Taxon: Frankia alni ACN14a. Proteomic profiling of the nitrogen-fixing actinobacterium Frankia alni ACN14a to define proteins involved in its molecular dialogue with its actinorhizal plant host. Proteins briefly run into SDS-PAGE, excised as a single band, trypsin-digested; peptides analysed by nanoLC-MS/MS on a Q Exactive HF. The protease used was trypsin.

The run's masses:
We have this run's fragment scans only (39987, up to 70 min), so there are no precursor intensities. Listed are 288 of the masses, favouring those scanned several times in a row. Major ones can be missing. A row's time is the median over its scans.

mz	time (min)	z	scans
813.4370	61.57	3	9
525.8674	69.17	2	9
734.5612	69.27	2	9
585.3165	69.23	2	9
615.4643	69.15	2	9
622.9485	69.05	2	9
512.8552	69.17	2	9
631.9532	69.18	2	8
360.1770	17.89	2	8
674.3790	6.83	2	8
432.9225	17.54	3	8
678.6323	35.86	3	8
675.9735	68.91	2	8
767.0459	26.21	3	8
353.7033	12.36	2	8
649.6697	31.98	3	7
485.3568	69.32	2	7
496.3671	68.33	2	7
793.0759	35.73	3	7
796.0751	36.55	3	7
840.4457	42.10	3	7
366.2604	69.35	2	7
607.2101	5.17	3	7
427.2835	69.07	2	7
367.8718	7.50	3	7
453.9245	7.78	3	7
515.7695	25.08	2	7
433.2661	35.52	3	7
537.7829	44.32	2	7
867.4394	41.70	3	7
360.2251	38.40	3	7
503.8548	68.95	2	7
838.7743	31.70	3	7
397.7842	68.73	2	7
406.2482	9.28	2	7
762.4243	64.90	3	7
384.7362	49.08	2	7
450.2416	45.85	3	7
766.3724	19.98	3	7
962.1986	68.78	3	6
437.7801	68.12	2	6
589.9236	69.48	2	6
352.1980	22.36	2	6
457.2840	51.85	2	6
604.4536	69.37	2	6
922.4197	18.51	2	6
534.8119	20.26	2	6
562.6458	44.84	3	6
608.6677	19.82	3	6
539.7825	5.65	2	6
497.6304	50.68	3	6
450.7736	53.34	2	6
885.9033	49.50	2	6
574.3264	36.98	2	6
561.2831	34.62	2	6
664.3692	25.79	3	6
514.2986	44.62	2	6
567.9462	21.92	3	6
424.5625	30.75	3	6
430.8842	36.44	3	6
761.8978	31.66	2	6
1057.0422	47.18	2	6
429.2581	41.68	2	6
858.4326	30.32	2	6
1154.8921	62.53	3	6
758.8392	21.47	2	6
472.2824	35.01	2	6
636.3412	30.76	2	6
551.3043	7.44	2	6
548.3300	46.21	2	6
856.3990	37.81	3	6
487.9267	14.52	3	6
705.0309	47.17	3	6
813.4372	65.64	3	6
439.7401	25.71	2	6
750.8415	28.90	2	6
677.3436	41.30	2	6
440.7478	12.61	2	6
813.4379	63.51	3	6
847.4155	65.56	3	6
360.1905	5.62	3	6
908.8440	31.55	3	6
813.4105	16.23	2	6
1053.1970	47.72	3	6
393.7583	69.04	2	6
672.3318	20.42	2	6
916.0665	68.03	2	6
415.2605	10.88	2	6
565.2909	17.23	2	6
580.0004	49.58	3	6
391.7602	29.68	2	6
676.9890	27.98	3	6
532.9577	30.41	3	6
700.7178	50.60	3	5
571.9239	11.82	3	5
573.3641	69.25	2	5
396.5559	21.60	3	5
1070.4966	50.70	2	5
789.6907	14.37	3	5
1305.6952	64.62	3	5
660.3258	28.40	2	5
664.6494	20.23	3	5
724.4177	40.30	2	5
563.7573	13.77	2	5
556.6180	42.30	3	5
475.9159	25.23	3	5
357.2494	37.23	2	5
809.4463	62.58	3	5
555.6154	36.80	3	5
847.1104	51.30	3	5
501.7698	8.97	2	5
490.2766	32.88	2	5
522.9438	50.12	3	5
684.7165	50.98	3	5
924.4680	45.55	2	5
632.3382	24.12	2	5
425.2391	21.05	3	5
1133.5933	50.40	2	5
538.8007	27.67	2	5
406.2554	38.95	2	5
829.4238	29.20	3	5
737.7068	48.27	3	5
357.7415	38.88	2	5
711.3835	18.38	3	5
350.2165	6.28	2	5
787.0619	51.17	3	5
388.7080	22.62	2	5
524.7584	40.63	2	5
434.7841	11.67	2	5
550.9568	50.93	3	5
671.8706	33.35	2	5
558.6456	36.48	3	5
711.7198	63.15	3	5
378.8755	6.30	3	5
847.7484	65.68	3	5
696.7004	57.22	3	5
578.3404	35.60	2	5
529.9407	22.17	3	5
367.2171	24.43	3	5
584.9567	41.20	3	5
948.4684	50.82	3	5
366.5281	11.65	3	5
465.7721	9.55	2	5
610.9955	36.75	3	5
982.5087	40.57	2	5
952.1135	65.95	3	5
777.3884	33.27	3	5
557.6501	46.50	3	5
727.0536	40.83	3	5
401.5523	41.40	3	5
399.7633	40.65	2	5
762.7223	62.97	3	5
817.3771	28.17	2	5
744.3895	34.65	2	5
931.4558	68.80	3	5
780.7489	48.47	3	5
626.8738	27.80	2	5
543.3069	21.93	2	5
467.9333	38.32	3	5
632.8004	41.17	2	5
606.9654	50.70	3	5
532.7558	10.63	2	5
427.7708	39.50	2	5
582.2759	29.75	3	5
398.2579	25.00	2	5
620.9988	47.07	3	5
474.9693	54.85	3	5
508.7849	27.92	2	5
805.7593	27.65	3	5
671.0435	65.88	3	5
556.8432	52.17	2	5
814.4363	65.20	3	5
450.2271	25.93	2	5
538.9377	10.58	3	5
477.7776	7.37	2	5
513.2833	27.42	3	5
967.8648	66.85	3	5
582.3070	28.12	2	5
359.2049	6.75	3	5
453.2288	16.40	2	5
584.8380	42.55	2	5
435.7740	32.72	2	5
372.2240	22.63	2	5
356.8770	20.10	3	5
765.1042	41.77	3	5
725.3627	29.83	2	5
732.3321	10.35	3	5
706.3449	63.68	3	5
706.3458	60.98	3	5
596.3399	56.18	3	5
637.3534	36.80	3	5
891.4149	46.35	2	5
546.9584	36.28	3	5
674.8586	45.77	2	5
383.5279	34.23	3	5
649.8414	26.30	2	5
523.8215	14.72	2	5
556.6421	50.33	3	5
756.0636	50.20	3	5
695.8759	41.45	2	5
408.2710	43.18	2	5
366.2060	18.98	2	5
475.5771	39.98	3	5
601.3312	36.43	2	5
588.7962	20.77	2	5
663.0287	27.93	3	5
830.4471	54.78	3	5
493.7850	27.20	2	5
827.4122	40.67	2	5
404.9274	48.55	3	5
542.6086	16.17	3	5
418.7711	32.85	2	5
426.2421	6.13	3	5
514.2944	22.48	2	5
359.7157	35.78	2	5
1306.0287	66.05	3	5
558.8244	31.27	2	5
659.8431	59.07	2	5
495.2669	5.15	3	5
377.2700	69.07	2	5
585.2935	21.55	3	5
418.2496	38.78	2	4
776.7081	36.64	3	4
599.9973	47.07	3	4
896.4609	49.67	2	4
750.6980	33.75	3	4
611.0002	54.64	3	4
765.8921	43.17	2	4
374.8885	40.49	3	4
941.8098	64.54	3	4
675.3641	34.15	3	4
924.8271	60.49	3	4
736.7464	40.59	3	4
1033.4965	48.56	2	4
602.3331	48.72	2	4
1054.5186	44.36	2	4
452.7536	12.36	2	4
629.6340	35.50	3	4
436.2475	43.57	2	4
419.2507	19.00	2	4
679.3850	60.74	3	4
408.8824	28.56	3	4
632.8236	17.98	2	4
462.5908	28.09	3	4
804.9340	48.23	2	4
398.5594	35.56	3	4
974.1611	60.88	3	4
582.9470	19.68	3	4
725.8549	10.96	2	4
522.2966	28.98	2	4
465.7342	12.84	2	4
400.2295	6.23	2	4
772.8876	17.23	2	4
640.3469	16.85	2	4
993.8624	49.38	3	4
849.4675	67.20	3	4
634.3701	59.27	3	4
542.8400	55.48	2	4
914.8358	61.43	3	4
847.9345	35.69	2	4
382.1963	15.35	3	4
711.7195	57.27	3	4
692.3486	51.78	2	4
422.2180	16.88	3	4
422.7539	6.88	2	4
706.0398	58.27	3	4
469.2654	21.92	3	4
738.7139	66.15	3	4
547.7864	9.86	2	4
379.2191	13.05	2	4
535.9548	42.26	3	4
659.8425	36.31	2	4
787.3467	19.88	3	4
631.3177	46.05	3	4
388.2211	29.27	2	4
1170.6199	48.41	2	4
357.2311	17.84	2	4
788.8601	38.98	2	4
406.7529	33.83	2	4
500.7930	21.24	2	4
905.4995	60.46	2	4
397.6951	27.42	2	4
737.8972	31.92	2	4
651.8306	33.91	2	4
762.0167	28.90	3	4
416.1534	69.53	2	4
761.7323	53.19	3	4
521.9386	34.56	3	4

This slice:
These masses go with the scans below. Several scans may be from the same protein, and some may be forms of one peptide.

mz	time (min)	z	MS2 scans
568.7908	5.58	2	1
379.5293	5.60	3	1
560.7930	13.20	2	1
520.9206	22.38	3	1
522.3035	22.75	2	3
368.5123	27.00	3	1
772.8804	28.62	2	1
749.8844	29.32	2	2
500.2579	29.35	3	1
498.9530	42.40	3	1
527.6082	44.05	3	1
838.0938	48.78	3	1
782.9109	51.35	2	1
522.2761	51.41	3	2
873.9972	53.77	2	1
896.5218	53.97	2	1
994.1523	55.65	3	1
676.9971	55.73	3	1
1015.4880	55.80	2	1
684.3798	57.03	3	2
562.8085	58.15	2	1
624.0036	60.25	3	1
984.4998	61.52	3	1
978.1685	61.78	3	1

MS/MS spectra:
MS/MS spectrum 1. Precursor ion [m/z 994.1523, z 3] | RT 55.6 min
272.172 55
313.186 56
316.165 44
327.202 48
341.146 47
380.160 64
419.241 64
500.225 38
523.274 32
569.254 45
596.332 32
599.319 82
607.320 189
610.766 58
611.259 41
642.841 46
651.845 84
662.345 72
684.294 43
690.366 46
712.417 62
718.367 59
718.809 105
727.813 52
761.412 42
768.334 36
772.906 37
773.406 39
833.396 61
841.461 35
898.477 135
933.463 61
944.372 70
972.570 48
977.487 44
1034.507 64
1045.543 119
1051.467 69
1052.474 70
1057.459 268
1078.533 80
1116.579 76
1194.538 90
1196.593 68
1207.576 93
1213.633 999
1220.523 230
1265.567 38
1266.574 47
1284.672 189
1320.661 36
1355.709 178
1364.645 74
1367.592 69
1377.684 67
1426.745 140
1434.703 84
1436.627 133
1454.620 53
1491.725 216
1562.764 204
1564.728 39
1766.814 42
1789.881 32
Peak assignments: 313.19 [VAAA internal], 316.17 [PAF internal], 500.23 [b5], 523.27 [y9++], 599.32 [y5], 607.32 [y11++], 610.77 [b11++], 642.84 [y12++], 684.29 [b12++], 712.42 [y6], 718.81 [b13-H2O++], 727.81 [b13++], 841.46 [y7], 898.48 [y8], 944.37 [b9], 1045.54 [y9], 1057.46 [b10], 1116.58 [y10], 1213.63 [y11], 1220.52 [b11], 1284.67 [y12], 1355.71 [y13], 1367.59 [b12], 1426.75 [y14], 1436.63 [b13-H2O], 1454.62 [b13], 1766.81 [b17]
Peptide: GAAYHVDDDLYFSVAAAPAFGEISHLSR selected as M+1
Probability: 0.99
Other possibilities: none close

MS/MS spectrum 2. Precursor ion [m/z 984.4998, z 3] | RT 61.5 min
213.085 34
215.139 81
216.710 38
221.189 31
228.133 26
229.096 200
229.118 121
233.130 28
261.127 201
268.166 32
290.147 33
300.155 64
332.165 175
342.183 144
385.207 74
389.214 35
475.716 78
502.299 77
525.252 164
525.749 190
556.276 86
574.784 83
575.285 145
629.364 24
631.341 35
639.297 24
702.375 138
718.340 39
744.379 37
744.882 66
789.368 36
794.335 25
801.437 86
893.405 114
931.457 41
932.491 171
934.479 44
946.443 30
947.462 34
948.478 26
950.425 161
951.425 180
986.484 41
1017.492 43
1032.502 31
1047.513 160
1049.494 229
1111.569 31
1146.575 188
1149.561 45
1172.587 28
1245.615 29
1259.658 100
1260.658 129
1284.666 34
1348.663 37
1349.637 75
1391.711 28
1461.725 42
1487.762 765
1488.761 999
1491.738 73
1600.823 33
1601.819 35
Peak assignments: 213.09 [PD internal], 229.12 [VE internal], 233.13 [a2], 261.13 [b2], 268.17 [b3-CH4SO], 290.15 [y2], 300.16 [VEA internal], 332.17 [b3], 342.18 [IPM internal], 385.21 [GVVE internal], 389.21 [y3], 502.30 [y4], 556.28 [PMIVD internal], 631.34 [y5], 702.38 [y6], 744.38 [y13++], 744.88 [y13++ 13C], 794.34 [b7], 801.44 [y7], 893.41 [b8], 932.49 [y8], 934.48 [y26+++], 950.43 [b9], 951.43 [b9 13C], 1047.51 [y9], 1049.49 [b10], 1146.58 [y10], 1259.66 [y11], 1260.66 [y23++], 1348.66 [b13], 1461.73 [b14], 1487.76 [y13], 1488.76 [y13 13C], 1600.82 [y14], 1601.82 [y14 13C]
Peptide: M(+15.99)LAPDSYVGVVEAIPMIVDMVAELVDR selected as M+3
Probability: 0.99
Other possibilities: none close

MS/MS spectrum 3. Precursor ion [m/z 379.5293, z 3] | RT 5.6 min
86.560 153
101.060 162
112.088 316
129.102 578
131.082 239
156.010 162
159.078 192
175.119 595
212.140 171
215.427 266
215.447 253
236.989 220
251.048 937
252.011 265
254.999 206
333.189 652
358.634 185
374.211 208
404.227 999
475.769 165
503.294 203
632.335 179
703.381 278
Peak assignments: 112.09 [Imm-R-NH3], 131.08 [a2], 159.08 [b2], 175.12 [y1], 333.19 [y3], 404.23 [y4], 503.29 [y5], 632.34 [y6], 703.38 [y7]
Peptide: ASM(+15.99)KAEVASAR
Probability: 0.99
Other possibilities: none close

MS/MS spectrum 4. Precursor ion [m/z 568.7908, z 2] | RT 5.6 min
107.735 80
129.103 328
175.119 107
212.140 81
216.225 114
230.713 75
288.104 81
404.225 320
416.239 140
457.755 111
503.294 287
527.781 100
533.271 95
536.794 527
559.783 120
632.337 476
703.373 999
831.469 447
The same neutral mass as scan 3, at another charge and at about the same time. Shared peaks include scan 3's y1, y4, y5, y6 and y7.
Peak assignments: 175.12 [y1], 288.10 [b3-H2O], 404.23 [y4], 416.24 [y8++], 503.29 [y5], 533.27 [y10++], 536.79 [parent-CH4SO++], 559.78 [parent-H2O++], 632.34 [y6], 703.37 [y7], 831.47 [y8]
Peptide: ASM(+15.99)KAEVASAR
Probability: 0.99
Other possibilities: none close

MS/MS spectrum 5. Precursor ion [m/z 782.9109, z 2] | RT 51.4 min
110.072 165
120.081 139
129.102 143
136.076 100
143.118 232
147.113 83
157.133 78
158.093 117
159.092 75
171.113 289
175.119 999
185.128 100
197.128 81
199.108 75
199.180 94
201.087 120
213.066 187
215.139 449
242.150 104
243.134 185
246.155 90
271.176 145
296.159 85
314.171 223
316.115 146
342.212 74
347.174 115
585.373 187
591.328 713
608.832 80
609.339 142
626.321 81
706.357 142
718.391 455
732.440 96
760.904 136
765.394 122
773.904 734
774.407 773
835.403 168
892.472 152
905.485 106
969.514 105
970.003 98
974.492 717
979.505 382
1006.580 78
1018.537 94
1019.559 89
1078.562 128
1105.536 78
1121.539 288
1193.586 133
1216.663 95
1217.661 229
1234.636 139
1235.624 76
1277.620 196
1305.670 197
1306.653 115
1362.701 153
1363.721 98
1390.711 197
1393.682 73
Peak assignments: 120.08 [Imm-F], 157.13 [IA-CO internal], 158.09 [y1-NH3], 175.12 [y1], 185.13 [IA internal], 215.14 [a2], 243.13 [b2], 271.18 [y2-NH3], 296.16 [b3-H2O], 314.17 [b3], 342.21 [y3-NH3], 591.33 [y5], 706.36 [y6], 718.39 [y12++], 773.90 [parent-H2O++], 774.41 [parent-H2O++ 13C], 835.40 [y7], 974.49 [b8], 1105.54 [b9], 1121.54 [y9-NH3], 1234.64 [y10-NH3], 1277.62 [b11], 1305.67 [y11-NH3], 1362.70 [a12], 1390.71 [b12]
Peptide: EIALFREDMTALR
Probability: 0.99
Other possibilities: none close

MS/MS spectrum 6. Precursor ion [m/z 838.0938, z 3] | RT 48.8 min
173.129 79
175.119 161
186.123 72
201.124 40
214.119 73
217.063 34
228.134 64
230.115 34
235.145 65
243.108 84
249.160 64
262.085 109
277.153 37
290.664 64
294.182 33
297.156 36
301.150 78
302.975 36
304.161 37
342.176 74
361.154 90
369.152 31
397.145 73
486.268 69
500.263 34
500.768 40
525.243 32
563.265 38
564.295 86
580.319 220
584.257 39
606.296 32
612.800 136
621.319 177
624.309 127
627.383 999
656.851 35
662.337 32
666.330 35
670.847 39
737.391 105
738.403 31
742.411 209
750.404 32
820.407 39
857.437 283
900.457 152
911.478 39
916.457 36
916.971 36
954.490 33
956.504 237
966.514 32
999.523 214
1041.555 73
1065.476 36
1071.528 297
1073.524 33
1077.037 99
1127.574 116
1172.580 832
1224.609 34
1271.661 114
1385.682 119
Peak assignments: 173.13 [VT-CO internal], 175.12 [y1], 186.12 [NV-CO internal], 201.12 [VT internal], 214.12 [NV internal], 228.13 [VQ internal], 243.11 [QN internal], 249.16 [LY-CO internal], 277.15 [LY internal], 304.16 [y2], 342.18 [VQN internal], 369.15 [a4], 397.15 [b4], 500.26 [b9++], 500.77 [b9++ 13C], 525.24 [b5], 564.30 [b10++], 606.30 [b6-H2O], 612.80 [b11-NH3++], 621.32 [b11++], 624.31 [b6], 627.38 [y5], 662.34 [b12-NH3++], 670.85 [b12++], 737.39 [b7], 742.41 [y6], 857.44 [y7], 900.46 [b8], 956.50 [y8], 999.52 [b9], 1071.53 [y9], 1127.57 [b10], 1172.58 [y10], 1224.61 [b11-NH3], 1271.66 [y11], 1385.68 [y12]
Peptide: DSGHKVLYVQNVTDVDDPLLER
Probability: 0.99
Other possibilities: none close

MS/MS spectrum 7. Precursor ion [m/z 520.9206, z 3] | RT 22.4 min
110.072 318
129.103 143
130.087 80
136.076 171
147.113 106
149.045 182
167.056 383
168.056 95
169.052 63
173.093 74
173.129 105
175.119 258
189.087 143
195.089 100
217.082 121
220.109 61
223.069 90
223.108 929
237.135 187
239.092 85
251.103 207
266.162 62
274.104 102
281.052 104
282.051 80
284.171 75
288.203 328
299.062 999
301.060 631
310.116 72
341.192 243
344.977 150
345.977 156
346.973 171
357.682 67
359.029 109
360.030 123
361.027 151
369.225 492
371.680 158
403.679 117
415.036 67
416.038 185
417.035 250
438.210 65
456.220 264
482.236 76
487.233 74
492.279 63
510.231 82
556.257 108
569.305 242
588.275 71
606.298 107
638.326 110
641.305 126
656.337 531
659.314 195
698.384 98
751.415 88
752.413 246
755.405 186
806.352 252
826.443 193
Peak assignments: 110.07 [Imm-H], 129.10 [y1-H2O], 130.09 [y1-NH3], 136.08 [Imm-Y], 147.11 [y1], 223.11 [a2], 251.10 [b2], 266.16 [y2-H2O], 284.17 [y2], 310.12 [DGH internal], 341.19 [y3], 403.68 [b7++], 438.21 [y4-H2O], 456.22 [y4], 487.23 [b4], 569.31 [y5], 588.28 [b5], 606.30 [y11++], 638.33 [y6-H2O], 641.31 [b6-H2O], 656.34 [y6], 659.31 [b6], 755.41 [y7], 806.35 [b7]
Peptide: SYVHTAM(+15.99)VSLDGHK
Probability: 0.99
Other possibilities: none close

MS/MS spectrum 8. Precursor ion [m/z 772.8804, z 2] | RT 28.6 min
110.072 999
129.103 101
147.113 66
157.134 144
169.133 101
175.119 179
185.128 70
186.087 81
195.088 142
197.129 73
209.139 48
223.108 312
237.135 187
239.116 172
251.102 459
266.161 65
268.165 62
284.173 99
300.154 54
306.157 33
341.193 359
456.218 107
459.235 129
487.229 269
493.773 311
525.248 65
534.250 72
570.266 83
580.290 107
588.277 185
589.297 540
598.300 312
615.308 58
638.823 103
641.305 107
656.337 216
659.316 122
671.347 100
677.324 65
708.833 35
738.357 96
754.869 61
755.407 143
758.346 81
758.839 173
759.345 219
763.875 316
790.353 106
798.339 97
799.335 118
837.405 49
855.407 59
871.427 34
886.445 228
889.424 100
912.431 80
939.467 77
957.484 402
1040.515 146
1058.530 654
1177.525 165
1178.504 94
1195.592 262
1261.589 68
Against scan 7, the neutral mass is about 15.99 Da lighter. Shared peaks include scan 7's b5, b6, y1, y2, y3, y4, y6 and y7. Moved by the same mass, divided by the ion's charge: scan 7's b7 to 790.35, y11++ to 598.30.
Peak assignments: 110.07 [Imm-H], 129.10 [y1-H2O], 147.11 [y1], 195.09 [GH internal], 209.14 [VH-CO internal], 223.11 [a2], 237.14 [VH internal], 239.12 [HT internal], 251.10 [b2], 266.16 [y2-H2O], 284.17 [y2], 341.19 [y3], 456.22 [y4], 459.24 [a4], 487.23 [b4], 570.27 [b5-H2O], 588.28 [b5], 589.30 [y11-H2O++], 598.30 [y11++], 638.82 [y12-H2O++], 641.31 [b6-H2O], 656.34 [y6], 659.32 [b6], 755.41 [y7], 763.88 [parent-H2O++], 790.35 [b7], 886.45 [y8], 889.42 [b8], 939.47 [y9-H2O], 957.48 [y9], 1040.52 [y10-H2O], 1058.53 [y10], 1195.59 [y11], 1261.59 [b12]
Peptide: SYVHTAMVSLDGHK
Probability: 0.99
Other possibilities: none close

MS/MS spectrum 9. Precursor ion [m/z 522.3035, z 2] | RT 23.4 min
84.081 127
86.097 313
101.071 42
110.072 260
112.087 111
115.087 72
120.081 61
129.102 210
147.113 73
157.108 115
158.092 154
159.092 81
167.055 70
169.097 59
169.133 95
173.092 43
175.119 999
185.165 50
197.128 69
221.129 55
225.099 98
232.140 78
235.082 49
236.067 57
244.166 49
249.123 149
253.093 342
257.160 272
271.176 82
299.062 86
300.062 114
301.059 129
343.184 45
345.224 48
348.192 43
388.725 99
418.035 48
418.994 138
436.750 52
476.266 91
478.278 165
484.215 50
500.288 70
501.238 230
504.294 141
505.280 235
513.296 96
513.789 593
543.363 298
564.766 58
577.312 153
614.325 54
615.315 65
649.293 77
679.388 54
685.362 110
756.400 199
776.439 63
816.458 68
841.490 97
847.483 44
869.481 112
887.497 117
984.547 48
Peak assignments: 86.10 [Imm-L/I], 112.09 [Imm-R-NH3], 157.11 [y1-H2O], 158.09 [y1-NH3], 175.12 [y1], 271.18 [y2-NH3], 343.18 [b7++], 484.22 [b5-NH3], 501.24 [b5], 513.30 [parent-H2O++], 513.79 [parent-NH3++], 543.36 [y5], 614.33 [b6], 685.36 [b7], 756.40 [b8], 816.46 [y8], 841.49 [a9], 869.48 [b9], 887.50 [y9]
Peptide: RAGTDLAALR
Probability: 0.99
Other possibilities: none close

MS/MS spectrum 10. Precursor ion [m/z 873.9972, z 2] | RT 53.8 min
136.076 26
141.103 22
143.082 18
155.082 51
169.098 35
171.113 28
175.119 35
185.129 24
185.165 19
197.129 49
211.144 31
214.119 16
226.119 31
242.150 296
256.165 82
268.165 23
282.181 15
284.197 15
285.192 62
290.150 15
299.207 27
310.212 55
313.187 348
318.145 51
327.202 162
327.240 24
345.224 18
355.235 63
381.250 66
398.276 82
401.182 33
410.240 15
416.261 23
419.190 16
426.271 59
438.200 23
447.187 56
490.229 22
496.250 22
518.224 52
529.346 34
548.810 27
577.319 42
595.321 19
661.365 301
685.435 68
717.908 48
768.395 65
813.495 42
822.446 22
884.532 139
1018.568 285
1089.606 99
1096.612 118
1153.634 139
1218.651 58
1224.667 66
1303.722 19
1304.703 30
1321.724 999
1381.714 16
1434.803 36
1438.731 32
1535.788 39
Peak assignments: 141.10 [PA-CO internal], 143.08 [b2], 155.08 [GP internal], 169.10 [PA internal], 171.11 [AV internal], 175.12 [y1], 185.13 [AL internal], 211.14 [LP internal], 226.12 [PAG internal], 242.15 [b3], 256.17 [LAA internal], 282.18 [ALP internal], 284.20 [VAL internal], 285.19 [a4], 313.19 [b4], 345.22 [y3], 355.24 [AVAL internal], 381.25 [VALP internal], 398.28 [a5], 416.26 [y4], 426.27 [b5], 438.20 [PAGPD internal], 529.35 [y5], 548.81 [y11++], 577.32 [y12++], 661.37 [y14++], 685.44 [y7], 717.91 [y15++], 813.50 [y8], 884.53 [y9], 1096.61 [y11], 1153.63 [y12], 1218.65 [b14], 1224.67 [y13], 1303.72 [y14-H2O], 1304.70 [y14-NH3], 1321.72 [y14], 1434.80 [y15]
Peptide: AAVALPAGPDAQGVLAAVR
Probability: 0.99
Other possibilities: none close

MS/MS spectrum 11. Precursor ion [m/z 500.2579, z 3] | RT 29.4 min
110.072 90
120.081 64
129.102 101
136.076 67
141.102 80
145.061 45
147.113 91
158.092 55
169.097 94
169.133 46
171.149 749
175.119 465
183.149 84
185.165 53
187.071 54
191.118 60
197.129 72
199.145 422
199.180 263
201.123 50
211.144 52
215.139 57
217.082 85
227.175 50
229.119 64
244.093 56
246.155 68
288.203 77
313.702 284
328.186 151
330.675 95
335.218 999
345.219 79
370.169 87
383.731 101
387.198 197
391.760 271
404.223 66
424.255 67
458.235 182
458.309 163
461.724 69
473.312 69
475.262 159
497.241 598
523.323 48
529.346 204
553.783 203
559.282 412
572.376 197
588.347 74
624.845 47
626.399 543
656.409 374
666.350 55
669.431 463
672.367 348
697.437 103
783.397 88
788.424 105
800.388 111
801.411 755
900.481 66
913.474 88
Peak assignments: 145.06 [b2], 158.09 [y1-NH3], 175.12 [y1], 246.16 [y2], 313.70 [y6++], 458.31 [y4], 529.35 [y5], 626.40 [y6], 697.44 [y7]
Peptide: GSGGAASAGGEAPALVAR
Probability: 0.90
Other possibilities: none close

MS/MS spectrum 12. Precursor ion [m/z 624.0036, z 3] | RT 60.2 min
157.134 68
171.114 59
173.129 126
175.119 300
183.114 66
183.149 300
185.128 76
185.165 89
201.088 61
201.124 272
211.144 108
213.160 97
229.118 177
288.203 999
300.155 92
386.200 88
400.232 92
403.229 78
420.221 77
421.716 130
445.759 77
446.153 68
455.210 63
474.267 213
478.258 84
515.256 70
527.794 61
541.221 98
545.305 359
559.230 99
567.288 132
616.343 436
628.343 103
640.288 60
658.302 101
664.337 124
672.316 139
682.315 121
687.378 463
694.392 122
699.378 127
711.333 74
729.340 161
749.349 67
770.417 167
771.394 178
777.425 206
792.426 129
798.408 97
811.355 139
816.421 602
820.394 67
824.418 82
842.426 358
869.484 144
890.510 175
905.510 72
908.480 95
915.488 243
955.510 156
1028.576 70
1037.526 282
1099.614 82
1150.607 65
Peak assignments: 157.13 [AL-CO internal], 171.11 [VA internal], 173.13 [a2], 175.12 [y1], 183.11 [b2-H2O], 185.13 [AL internal], 185.17 [LV-CO internal], 201.09 [EA internal], 201.12 [b2], 213.16 [LV internal], 229.12 [DL internal], 288.20 [y2], 300.16 [ADL internal], 386.20 [y3-NH3], 403.23 [y3], 474.27 [y4], 541.22 [b6-H2O], 545.31 [y5], 559.23 [b6], 616.34 [y6], 672.32 [b7], 687.38 [y7], 771.39 [b8], 798.41 [y8-H2O], 816.42 [y8], 824.42 [b9-H2O], 842.43 [b9], 915.49 [y9], 955.51 [b10], 1028.58 [y10], 1099.61 [y11]
Peptide: ISGDADLVALVEAAAADLR
Probability: 0.99
Other possibilities: none close

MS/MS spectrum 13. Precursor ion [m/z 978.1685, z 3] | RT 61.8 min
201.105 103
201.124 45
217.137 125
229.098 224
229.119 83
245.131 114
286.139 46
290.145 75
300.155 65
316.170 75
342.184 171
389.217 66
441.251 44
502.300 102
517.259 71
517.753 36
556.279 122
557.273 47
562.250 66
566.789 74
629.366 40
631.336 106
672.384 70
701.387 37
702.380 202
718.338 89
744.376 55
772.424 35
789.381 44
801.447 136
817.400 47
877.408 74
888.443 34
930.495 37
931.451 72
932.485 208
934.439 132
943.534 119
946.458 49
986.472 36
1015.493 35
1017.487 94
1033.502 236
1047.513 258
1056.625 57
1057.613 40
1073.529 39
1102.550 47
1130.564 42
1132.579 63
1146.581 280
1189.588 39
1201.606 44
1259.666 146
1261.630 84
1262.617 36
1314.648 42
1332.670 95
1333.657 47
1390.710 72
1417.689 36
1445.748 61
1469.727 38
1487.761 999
Peak assignments: 201.12 [VE-CO internal], 217.14 [a2], 229.12 [VE internal], 245.13 [b2], 290.15 [y2], 300.16 [VEA internal], 316.17 [b3], 342.18 [IPM internal], 389.22 [y3], 441.25 [PMIV internal], 502.30 [y4], 556.28 [PMIVD internal], 562.25 [PDSYV internal], 631.34 [y5], 702.38 [y6], 744.38 [y13++], 801.45 [y7], 877.41 [b8], 932.49 [y8], 934.44 [b9], 1015.49 [b10-H2O], 1033.50 [b10], 1047.51 [y9], 1132.58 [b11], 1146.58 [y10], 1259.67 [y11], 1261.63 [b12], 1314.65 [b13-H2O], 1332.67 [b13], 1390.71 [y12], 1445.75 [b14], 1469.73 [y13-H2O], 1487.76 [y13]
Peptide: MLAPDSYVGVVEAIPMIVDMVAELVDR
Probability: 0.99
Other possibilities: none close

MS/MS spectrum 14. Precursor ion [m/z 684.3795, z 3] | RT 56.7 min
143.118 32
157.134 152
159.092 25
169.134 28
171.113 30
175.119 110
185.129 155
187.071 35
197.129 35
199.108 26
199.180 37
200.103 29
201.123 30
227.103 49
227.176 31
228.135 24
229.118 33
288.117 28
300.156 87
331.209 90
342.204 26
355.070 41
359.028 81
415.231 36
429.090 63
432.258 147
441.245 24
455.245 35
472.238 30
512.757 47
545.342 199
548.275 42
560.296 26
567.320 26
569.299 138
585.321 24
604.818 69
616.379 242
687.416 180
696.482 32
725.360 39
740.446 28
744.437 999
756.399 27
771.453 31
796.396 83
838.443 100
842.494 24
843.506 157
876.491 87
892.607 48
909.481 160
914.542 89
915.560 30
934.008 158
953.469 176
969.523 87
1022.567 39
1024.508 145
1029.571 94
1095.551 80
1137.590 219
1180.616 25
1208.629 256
Peak assignments: 143.12 [AV-CO internal], 157.13 [a2], 171.11 [AV internal], 175.12 [y1], 185.13 [b2], 187.07 [AD internal], 199.11 [PE-CO internal], 199.18 [LL-CO internal], 200.10 [GAA internal], 201.12 [LD-CO internal], 227.10 [PE internal], 227.18 [LL internal], 228.14 [AVG internal], 229.12 [LD internal], 300.16 [b3], 331.21 [y3], 342.20 [LLD internal], 415.23 [y4-NH3], 432.26 [y4], 455.25 [b9++], 545.34 [y5], 560.30 [b11-H2O++], 569.30 [b11++], 604.82 [b12++], 616.38 [y6], 687.42 [y7], 744.44 [y8], 796.40 [b8], 843.51 [y9], 876.49 [y18++], 909.48 [b9], 914.54 [y10], 934.01 [y19++], 969.52 [y20++], 1022.57 [b10], 1029.57 [y11], 1137.59 [b11], 1208.63 [b12]
Peptide: LADGGRPELLDAVGAALTGVR
Probability: 0.99
Other possibilities: none close

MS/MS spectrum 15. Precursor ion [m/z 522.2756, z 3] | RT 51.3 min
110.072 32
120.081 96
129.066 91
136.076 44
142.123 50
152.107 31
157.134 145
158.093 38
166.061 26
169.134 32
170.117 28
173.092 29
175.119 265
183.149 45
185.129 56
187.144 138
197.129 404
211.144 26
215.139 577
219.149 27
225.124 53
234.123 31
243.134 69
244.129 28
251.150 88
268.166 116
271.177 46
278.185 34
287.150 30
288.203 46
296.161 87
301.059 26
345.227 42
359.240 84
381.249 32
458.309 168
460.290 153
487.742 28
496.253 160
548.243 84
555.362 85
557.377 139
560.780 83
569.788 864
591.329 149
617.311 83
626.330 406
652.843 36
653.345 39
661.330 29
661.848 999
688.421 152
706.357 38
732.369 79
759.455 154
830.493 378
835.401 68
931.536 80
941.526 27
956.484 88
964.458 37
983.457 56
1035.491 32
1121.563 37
The same neutral mass as scan 5, in a different charge state and at about the same time. Recurring here: that scan's b2, y1, y5, y6 and y7.
Peak assignments: 120.08 [Imm-F], 157.13 [IA-CO internal], 158.09 [y1-NH3], 173.09 [TA internal], 175.12 [y1], 185.13 [IA internal], 215.14 [a2], 225.12 [b2-H2O], 243.13 [b2], 271.18 [y2-NH3], 288.20 [y2], 296.16 [b3-H2O], 359.24 [y3], 460.29 [y4], 496.25 [y8++], 548.24 [FRED internal], 560.78 [y9-H2O++], 569.79 [y9++], 591.33 [y5], 626.33 [y10++], 652.84 [y11-H2O++], 653.35 [y11-H2O++ 13C], 661.85 [y11++], 706.36 [y6], 835.40 [y7], 956.48 [b8-H2O]
Peptide: EIALFREDMTALR
Probability: 0.99
Other possibilities: none close

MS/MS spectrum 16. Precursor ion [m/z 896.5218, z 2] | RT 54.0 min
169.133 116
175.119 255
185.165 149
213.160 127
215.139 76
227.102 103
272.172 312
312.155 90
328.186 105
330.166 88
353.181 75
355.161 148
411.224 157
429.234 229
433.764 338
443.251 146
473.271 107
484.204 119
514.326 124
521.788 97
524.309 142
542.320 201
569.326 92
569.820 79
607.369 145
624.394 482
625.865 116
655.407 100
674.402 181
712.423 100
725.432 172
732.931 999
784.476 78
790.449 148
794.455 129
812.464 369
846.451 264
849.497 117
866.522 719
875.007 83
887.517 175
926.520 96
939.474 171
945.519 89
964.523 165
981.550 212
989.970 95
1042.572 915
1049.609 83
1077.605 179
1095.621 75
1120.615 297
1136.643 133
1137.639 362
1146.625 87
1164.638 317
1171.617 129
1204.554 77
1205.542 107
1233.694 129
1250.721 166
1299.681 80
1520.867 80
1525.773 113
Peak assignments: 175.12 [y1], 185.17 [a2], 213.16 [b2], 215.14 [TL internal], 227.10 [EP internal], 272.17 [y2], 312.16 [DTL-H2O internal], 328.19 [b3], 330.17 [DTL internal], 411.22 [b4-H2O], 429.23 [b4], 443.25 [DTLL internal], 514.33 [a5], 524.31 [b5-H2O], 542.32 [b5], 569.33 [y10++], 607.37 [y5-NH3], 624.39 [y5], 625.87 [y11++], 655.41 [b6], 712.42 [b7], 732.93 [y13++], 790.45 [y14++], 849.50 [y7-NH3], 866.52 [y7], 887.52 [parent-H2O++], 926.52 [b9], 964.52 [y8-NH3], 981.55 [y8], 1120.62 [y10-NH3], 1137.64 [y10], 1233.69 [y11-NH3], 1250.72 [y11], 1520.87 [b14]
Peptide: LVDTLLGVDLEPVRPR
Probability: 0.99
Other possibilities: none close

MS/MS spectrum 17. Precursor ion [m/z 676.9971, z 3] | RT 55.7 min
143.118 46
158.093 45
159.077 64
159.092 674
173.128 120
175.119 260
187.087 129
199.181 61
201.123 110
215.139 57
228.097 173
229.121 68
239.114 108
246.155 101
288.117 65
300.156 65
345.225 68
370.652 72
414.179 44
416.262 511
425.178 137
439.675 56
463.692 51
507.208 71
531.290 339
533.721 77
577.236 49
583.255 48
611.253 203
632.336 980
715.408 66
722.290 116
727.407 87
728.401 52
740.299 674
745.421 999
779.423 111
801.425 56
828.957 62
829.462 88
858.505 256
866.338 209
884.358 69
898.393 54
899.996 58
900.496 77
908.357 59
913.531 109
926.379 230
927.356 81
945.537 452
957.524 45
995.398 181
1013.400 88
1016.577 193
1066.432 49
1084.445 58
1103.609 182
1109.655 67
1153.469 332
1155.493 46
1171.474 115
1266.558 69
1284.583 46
Peak assignments: 158.09 [y1-NH3], 159.08 [SA internal], 159.09 [Imm-W], 173.13 [SL-CO internal], 175.12 [y1], 201.12 [SL internal], 215.14 [LT internal], 239.11 [b2], 246.16 [y2], 288.12 [TAD internal], 345.23 [y3], 370.65 [b6++], 416.26 [y4], 425.18 [b4], 463.69 [b7++], 507.21 [b8++], 531.29 [y5], 533.72 [b9-H2O++], 577.24 [b10-H2O++], 611.25 [b5], 632.34 [y6], 722.29 [b6-H2O], 727.41 [y7-H2O], 728.40 [y7-NH3], 740.30 [b6], 745.42 [y7], 858.51 [y8], 926.38 [b7], 945.54 [y9], 995.40 [b8-H2O], 1013.40 [b8], 1016.58 [y10], 1066.43 [b9-H2O], 1084.45 [b9], 1103.61 [y11], 1153.47 [b10-H2O], 1171.47 [b10], 1266.56 [b11-H2O]
Peptide: HTADWEWSASLLTDAVAR
Probability: 0.99
Other possibilities: none close

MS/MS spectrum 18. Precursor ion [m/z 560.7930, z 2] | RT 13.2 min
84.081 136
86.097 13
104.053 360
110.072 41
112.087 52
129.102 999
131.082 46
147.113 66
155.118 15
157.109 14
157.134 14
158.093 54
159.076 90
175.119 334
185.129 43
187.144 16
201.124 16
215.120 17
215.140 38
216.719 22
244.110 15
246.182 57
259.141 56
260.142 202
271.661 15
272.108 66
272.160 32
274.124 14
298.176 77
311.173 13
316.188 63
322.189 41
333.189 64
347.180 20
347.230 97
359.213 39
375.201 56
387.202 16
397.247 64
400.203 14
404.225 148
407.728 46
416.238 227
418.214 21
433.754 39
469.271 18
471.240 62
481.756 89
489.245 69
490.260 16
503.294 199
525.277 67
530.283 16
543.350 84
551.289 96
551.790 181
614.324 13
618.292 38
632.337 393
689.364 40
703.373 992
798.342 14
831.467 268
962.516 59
Against scan 3, this peptide measures about 15.99 Da lighter. Shared peaks include that scan's b2, y1, y3, y4, y5, y6 and y7.
Peak assignments: 84.08 [Imm-K-NH3], 104.05 [Imm-M], 112.09 [Imm-R-NH3], 131.08 [a2], 157.11 [y1-H2O], 158.09 [y1-NH3], 159.08 [b2], 175.12 [y1], 260.14 [MK internal], 272.11 [b3-H2O], 333.19 [y3], 387.20 [y4-NH3], 400.20 [b4-H2O], 404.23 [y4], 407.73 [y8-NH3++], 416.24 [y8++], 418.21 [b4], 471.24 [b5-H2O], 481.76 [y9++], 489.25 [b5], 503.29 [y5], 525.28 [y10++], 551.79 [parent-H2O++], 614.32 [y6-H2O], 618.29 [b6], 632.34 [y6], 703.37 [y7], 831.47 [y8], 962.52 [y9]
Peptide: ASMKAEVASAR
Probability: 0.99
Other possibilities: none close

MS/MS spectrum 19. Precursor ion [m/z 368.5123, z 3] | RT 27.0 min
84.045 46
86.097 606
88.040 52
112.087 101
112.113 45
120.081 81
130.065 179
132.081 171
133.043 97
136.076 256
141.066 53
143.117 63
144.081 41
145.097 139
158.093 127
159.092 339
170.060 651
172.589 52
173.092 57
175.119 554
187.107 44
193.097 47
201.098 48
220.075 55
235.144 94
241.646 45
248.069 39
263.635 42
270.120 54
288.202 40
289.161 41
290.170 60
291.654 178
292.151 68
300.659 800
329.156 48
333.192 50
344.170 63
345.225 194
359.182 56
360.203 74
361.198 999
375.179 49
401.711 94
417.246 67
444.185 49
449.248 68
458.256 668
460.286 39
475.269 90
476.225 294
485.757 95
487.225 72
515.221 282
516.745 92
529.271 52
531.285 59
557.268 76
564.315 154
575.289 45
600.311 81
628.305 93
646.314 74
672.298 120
Peak assignments: 86.10 [Imm-L/I], 88.04 [Imm-D], 112.09 [Imm-R-NH3], 158.09 [y1-NH3], 159.09 [Imm-W], 172.59 [y2-NH3++], 175.12 [y1], 329.16 [RDG internal], 344.17 [y2-NH3], 361.20 [y2], 444.19 [DRDG internal], 476.23 [y3], 487.23 [a5], 515.22 [b5], 516.75 [y8++], 600.31 [a6], 628.31 [b6]
Peptide: ADRDGLDWR
Probability: 0.99
Other possibilities: none close

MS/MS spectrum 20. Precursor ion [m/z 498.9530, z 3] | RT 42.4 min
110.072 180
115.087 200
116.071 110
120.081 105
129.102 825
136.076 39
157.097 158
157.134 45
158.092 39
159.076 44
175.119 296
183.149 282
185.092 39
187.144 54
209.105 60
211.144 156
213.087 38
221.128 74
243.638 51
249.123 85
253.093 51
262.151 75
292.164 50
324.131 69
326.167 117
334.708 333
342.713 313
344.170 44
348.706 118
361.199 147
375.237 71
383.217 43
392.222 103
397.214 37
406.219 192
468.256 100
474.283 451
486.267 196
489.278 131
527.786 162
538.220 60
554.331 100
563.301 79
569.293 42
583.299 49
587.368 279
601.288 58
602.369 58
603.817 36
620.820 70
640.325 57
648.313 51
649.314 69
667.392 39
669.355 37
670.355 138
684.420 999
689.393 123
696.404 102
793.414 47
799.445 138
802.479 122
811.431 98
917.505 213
Peak assignments: 158.09 [y1-NH3], 175.12 [y1], 183.15 [PL-CO internal], 185.09 [DP-CO internal], 211.14 [PL internal], 213.09 [DP internal], 243.64 [b5++], 292.16 [b6++], 342.71 [y5++], 344.17 [y2-NH3], 348.71 [b7++], 361.20 [y2], 397.21 [b8-H2O++], 406.22 [b8++], 468.26 [b5-H2O], 474.28 [y3], 486.27 [b5], 587.37 [y4], 667.39 [y5-NH3], 684.42 [y5], 696.40 [b7], 793.41 [b8-H2O], 799.45 [y6], 811.43 [b8]
Peptide: GGKKDPLDPLLWR
Probability: 0.99
Other possibilities: none close
Likely interfering peptide: GVVDAHDLSLNISR (3+, m/z 499.27): 157.10 [b2], 262.15 [y2], 375.24 [y3], 489.28 [y4], 689.39 [y6], 802.48 [y7], 917.51 [y8]

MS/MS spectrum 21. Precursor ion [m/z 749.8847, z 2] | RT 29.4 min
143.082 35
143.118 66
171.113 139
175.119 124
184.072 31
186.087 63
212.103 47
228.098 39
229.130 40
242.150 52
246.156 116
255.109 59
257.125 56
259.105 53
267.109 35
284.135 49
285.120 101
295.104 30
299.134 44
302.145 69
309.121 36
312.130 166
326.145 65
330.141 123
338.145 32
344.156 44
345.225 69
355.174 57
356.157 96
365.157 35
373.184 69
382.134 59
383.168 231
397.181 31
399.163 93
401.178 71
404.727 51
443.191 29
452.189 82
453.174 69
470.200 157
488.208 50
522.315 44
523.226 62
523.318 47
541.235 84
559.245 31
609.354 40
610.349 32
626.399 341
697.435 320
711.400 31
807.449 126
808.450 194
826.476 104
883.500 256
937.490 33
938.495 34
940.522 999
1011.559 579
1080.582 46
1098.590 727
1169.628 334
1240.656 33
Same neutral mass as scan 11, in a different charge state and at about the same time. Recurring here: that scan's y1, y2, y6 and y7.
Peak assignments: 143.08 [AA internal], 143.12 [VA-CO internal], 171.11 [VA internal], 175.12 [y1], 184.07 [b3-H2O], 186.09 [GGA internal], 229.13 [y2-NH3], 246.16 [y2], 257.13 [GGAA internal], 259.11 [b4], 302.15 [a5], 312.13 [b5-H2O], 330.14 [b5], 345.23 [y3], 373.18 [a6], 383.17 [b6-H2O], 401.18 [b6], 470.20 [b7-H2O], 488.21 [b7], 541.24 [b8-H2O], 559.25 [b8], 626.40 [y6], 697.44 [y7], 826.48 [y8], 883.50 [y9], 940.52 [y10], 1011.56 [y11], 1080.58 [y12-H2O], 1098.59 [y12], 1169.63 [y13], 1240.66 [y14]
Peptide: GSGGAASAGGEAPALVAR
Probability: 0.99
Other possibilities: none close

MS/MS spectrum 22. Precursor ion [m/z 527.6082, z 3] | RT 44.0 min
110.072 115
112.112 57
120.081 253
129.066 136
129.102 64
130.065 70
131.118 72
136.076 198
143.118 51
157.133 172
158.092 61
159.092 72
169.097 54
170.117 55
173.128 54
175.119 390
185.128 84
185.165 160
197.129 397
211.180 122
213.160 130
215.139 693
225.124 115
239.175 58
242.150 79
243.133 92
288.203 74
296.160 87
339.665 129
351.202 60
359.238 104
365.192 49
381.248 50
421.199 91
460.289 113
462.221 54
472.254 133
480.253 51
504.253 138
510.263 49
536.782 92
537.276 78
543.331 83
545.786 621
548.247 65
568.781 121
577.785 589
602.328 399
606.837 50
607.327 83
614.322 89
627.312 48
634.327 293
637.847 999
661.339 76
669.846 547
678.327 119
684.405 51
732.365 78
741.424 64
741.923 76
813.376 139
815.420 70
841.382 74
Against scan 5, this peptide measures about 16.00 Da heavier. Recurring here: scan 5's b2 and y1. Shifted by that mass: scan 5's y5 to 607.33.
Peak assignments: 120.08 [Imm-F], 158.09 [y1-NH3], 175.12 [y1], 215.14 [a2], 225.12 [b2-H2O], 243.13 [b2], 288.20 [y2], 296.16 [b3-H2O], 359.24 [y3], 460.29 [y4], 472.25 [y8-CH4SO++], 504.25 [y8++], 545.79 [y9-CH4SO++], 548.25 [FRED internal], 568.78 [y9-H2O++], 577.79 [y9++], 602.33 [y10-CH4SO++], 607.33 [y5], 634.33 [y10++], 637.85 [y11-CH4SO++], 661.34 [y11-NH3++], 669.85 [y11++]
Peptide: EIALFREDM(+15.99)TALR
Probability: 0.99
Other possibilities: none close

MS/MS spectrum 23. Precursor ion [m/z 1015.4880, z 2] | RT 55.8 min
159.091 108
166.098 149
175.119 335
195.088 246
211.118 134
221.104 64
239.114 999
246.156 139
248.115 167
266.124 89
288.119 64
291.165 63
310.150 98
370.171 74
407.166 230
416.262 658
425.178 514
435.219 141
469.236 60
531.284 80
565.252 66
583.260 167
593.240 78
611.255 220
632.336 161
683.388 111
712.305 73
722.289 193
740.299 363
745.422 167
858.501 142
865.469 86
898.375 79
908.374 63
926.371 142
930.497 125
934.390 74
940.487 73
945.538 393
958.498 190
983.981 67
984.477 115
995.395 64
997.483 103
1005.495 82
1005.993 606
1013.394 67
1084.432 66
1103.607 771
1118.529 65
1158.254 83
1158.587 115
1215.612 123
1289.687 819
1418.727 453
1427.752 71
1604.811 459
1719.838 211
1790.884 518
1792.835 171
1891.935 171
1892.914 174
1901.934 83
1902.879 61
Peak assignments: 159.09 [Imm-W], 175.12 [y1], 211.12 [a2], 221.10 [b2-H2O], 239.11 [b2], 246.16 [y2], 288.12 [TAD internal], 310.15 [b3], 407.17 [b4-H2O], 416.26 [y4], 425.18 [b4], 531.28 [y5], 583.26 [a5], 593.24 [b5-H2O], 611.26 [b5], 632.34 [y6], 712.31 [a6], 722.29 [b6-H2O], 740.30 [b6], 745.42 [y7], 858.50 [y8], 908.37 [b7-H2O], 926.37 [b7], 945.54 [y9], 995.40 [b8-H2O], 1005.99 [parent-H2O++], 1103.61 [y11], 1289.69 [y12], 1418.73 [y13], 1604.81 [y14], 1719.84 [y15], 1790.88 [y16], 1891.94 [y17]
Peptide: HTADWEWSASLLTDAVAR selected as M+1
Probability: 0.90
Other possibilities: none close

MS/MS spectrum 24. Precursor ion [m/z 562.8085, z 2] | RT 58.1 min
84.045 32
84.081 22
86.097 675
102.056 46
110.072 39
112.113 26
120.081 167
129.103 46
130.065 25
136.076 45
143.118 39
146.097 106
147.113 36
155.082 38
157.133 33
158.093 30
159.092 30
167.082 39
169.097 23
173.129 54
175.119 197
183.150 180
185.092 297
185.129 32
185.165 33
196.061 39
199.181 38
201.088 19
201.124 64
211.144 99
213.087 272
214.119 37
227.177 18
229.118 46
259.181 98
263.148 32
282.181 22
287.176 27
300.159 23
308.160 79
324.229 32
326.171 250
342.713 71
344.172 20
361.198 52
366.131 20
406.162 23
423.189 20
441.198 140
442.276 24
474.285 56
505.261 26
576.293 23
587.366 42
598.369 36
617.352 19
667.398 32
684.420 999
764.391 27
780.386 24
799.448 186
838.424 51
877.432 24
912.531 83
Against scan 20, the neutral mass is about 370.23 Da lighter. The peaks in common include that scan's y1, y2, y3, y4, y5, y5++ and y6. Moved by the same mass: that scan's b7 to 326.17 (b3 here), b8 to 441.20 (b4 here).
Peak assignments: 86.10 [Imm-L/I], 158.09 [y1-NH3], 159.09 [Imm-W], 175.12 [y1], 183.15 [PL-CO internal], 185.09 [a2], 199.18 [LL-CO internal], 201.12 [LD-CO internal], 211.14 [PL internal], 213.09 [b2], 227.18 [LL internal], 229.12 [LD internal], 308.16 [b3-H2O], 324.23 [PLL internal], 326.17 [b3], 342.71 [y5++], 344.17 [y2-NH3], 361.20 [y2], 423.19 [b4-H2O], 441.20 [b4], 474.29 [y3], 587.37 [y4], 667.40 [y5-NH3], 684.42 [y5], 799.45 [y6], 912.53 [y7]
Peptide: DPLDPLLWR
Probability: 0.99
Other possibilities: none close

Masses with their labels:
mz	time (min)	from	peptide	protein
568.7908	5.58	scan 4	ASM(+15.99)KAEVASAR	valS
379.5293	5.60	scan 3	ASM(+15.99)KAEVASAR	valS
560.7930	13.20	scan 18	ASMKAEVASAR	valS
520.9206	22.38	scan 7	SYVHTAM(+15.99)VSLDGHK	mshC
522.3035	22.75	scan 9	RAGTDLAALR	mshC
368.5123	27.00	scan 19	ADRDGLDWR	mshC
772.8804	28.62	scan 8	SYVHTAMVSLDGHK	mshC
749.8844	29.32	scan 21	GSGGAASAGGEAPALVAR	mshC
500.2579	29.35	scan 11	GSGGAASAGGEAPALVAR	mshC
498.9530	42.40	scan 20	GGKKDPLDPLLWR	mshC
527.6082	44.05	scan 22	EIALFREDM(+15.99)TALR	mshC
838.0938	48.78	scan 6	DSGHKVLYVQNVTDVDDPLLER	mshC
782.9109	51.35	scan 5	EIALFREDMTALR	mshC
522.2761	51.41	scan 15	EIALFREDMTALR	mshC
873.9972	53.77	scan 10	AAVALPAGPDAQGVLAAVR	mshC
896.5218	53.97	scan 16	LVDTLLGVDLEPVRPR	mshC
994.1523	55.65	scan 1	GAAYHVDDDLYFSVAAAPAFGEISHLSR selected as M+1	mshC
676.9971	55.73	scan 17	HTADWEWSASLLTDAVAR	mshC
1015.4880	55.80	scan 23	HTADWEWSASLLTDAVAR selected as M+1	mshC
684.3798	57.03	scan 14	LADGGRPELLDAVGAALTGVR	valS
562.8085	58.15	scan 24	DPLDPLLWR	mshC
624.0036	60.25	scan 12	ISGDADLVALVEAAAADLR	valS
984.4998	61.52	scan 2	M(+15.99)LAPDSYVGVVEAIPMIVDMVAELVDR selected as M+3	mshC
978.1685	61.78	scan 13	MLAPDSYVGVVEAIPMIVDMVAELVDR	mshC

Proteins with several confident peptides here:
- Scans 1, 2, 5, 6, 7, 8, 9, 10, 11, 13, 15, 16, 17, 19, 20, 21, 22, 23 and 24: 13 peptides of L-cysteine:1D-myo-inositol 2-amino-2-deoxy-alpha-D-glucopyranoside ligase (mshC, Q0RLV2). These scans cover residues 43-73, 79-146, 163-175, 244-257, 273-282, 290-307, 313-331 and 378-411 of its 413 residues.
- Scans 3, 4, 12, 14 and 18: 3 peptides of Valine--tRNA ligase (valS, Q0RP11). These scans cover residues 825-845 and 853-882 of its 906 residues.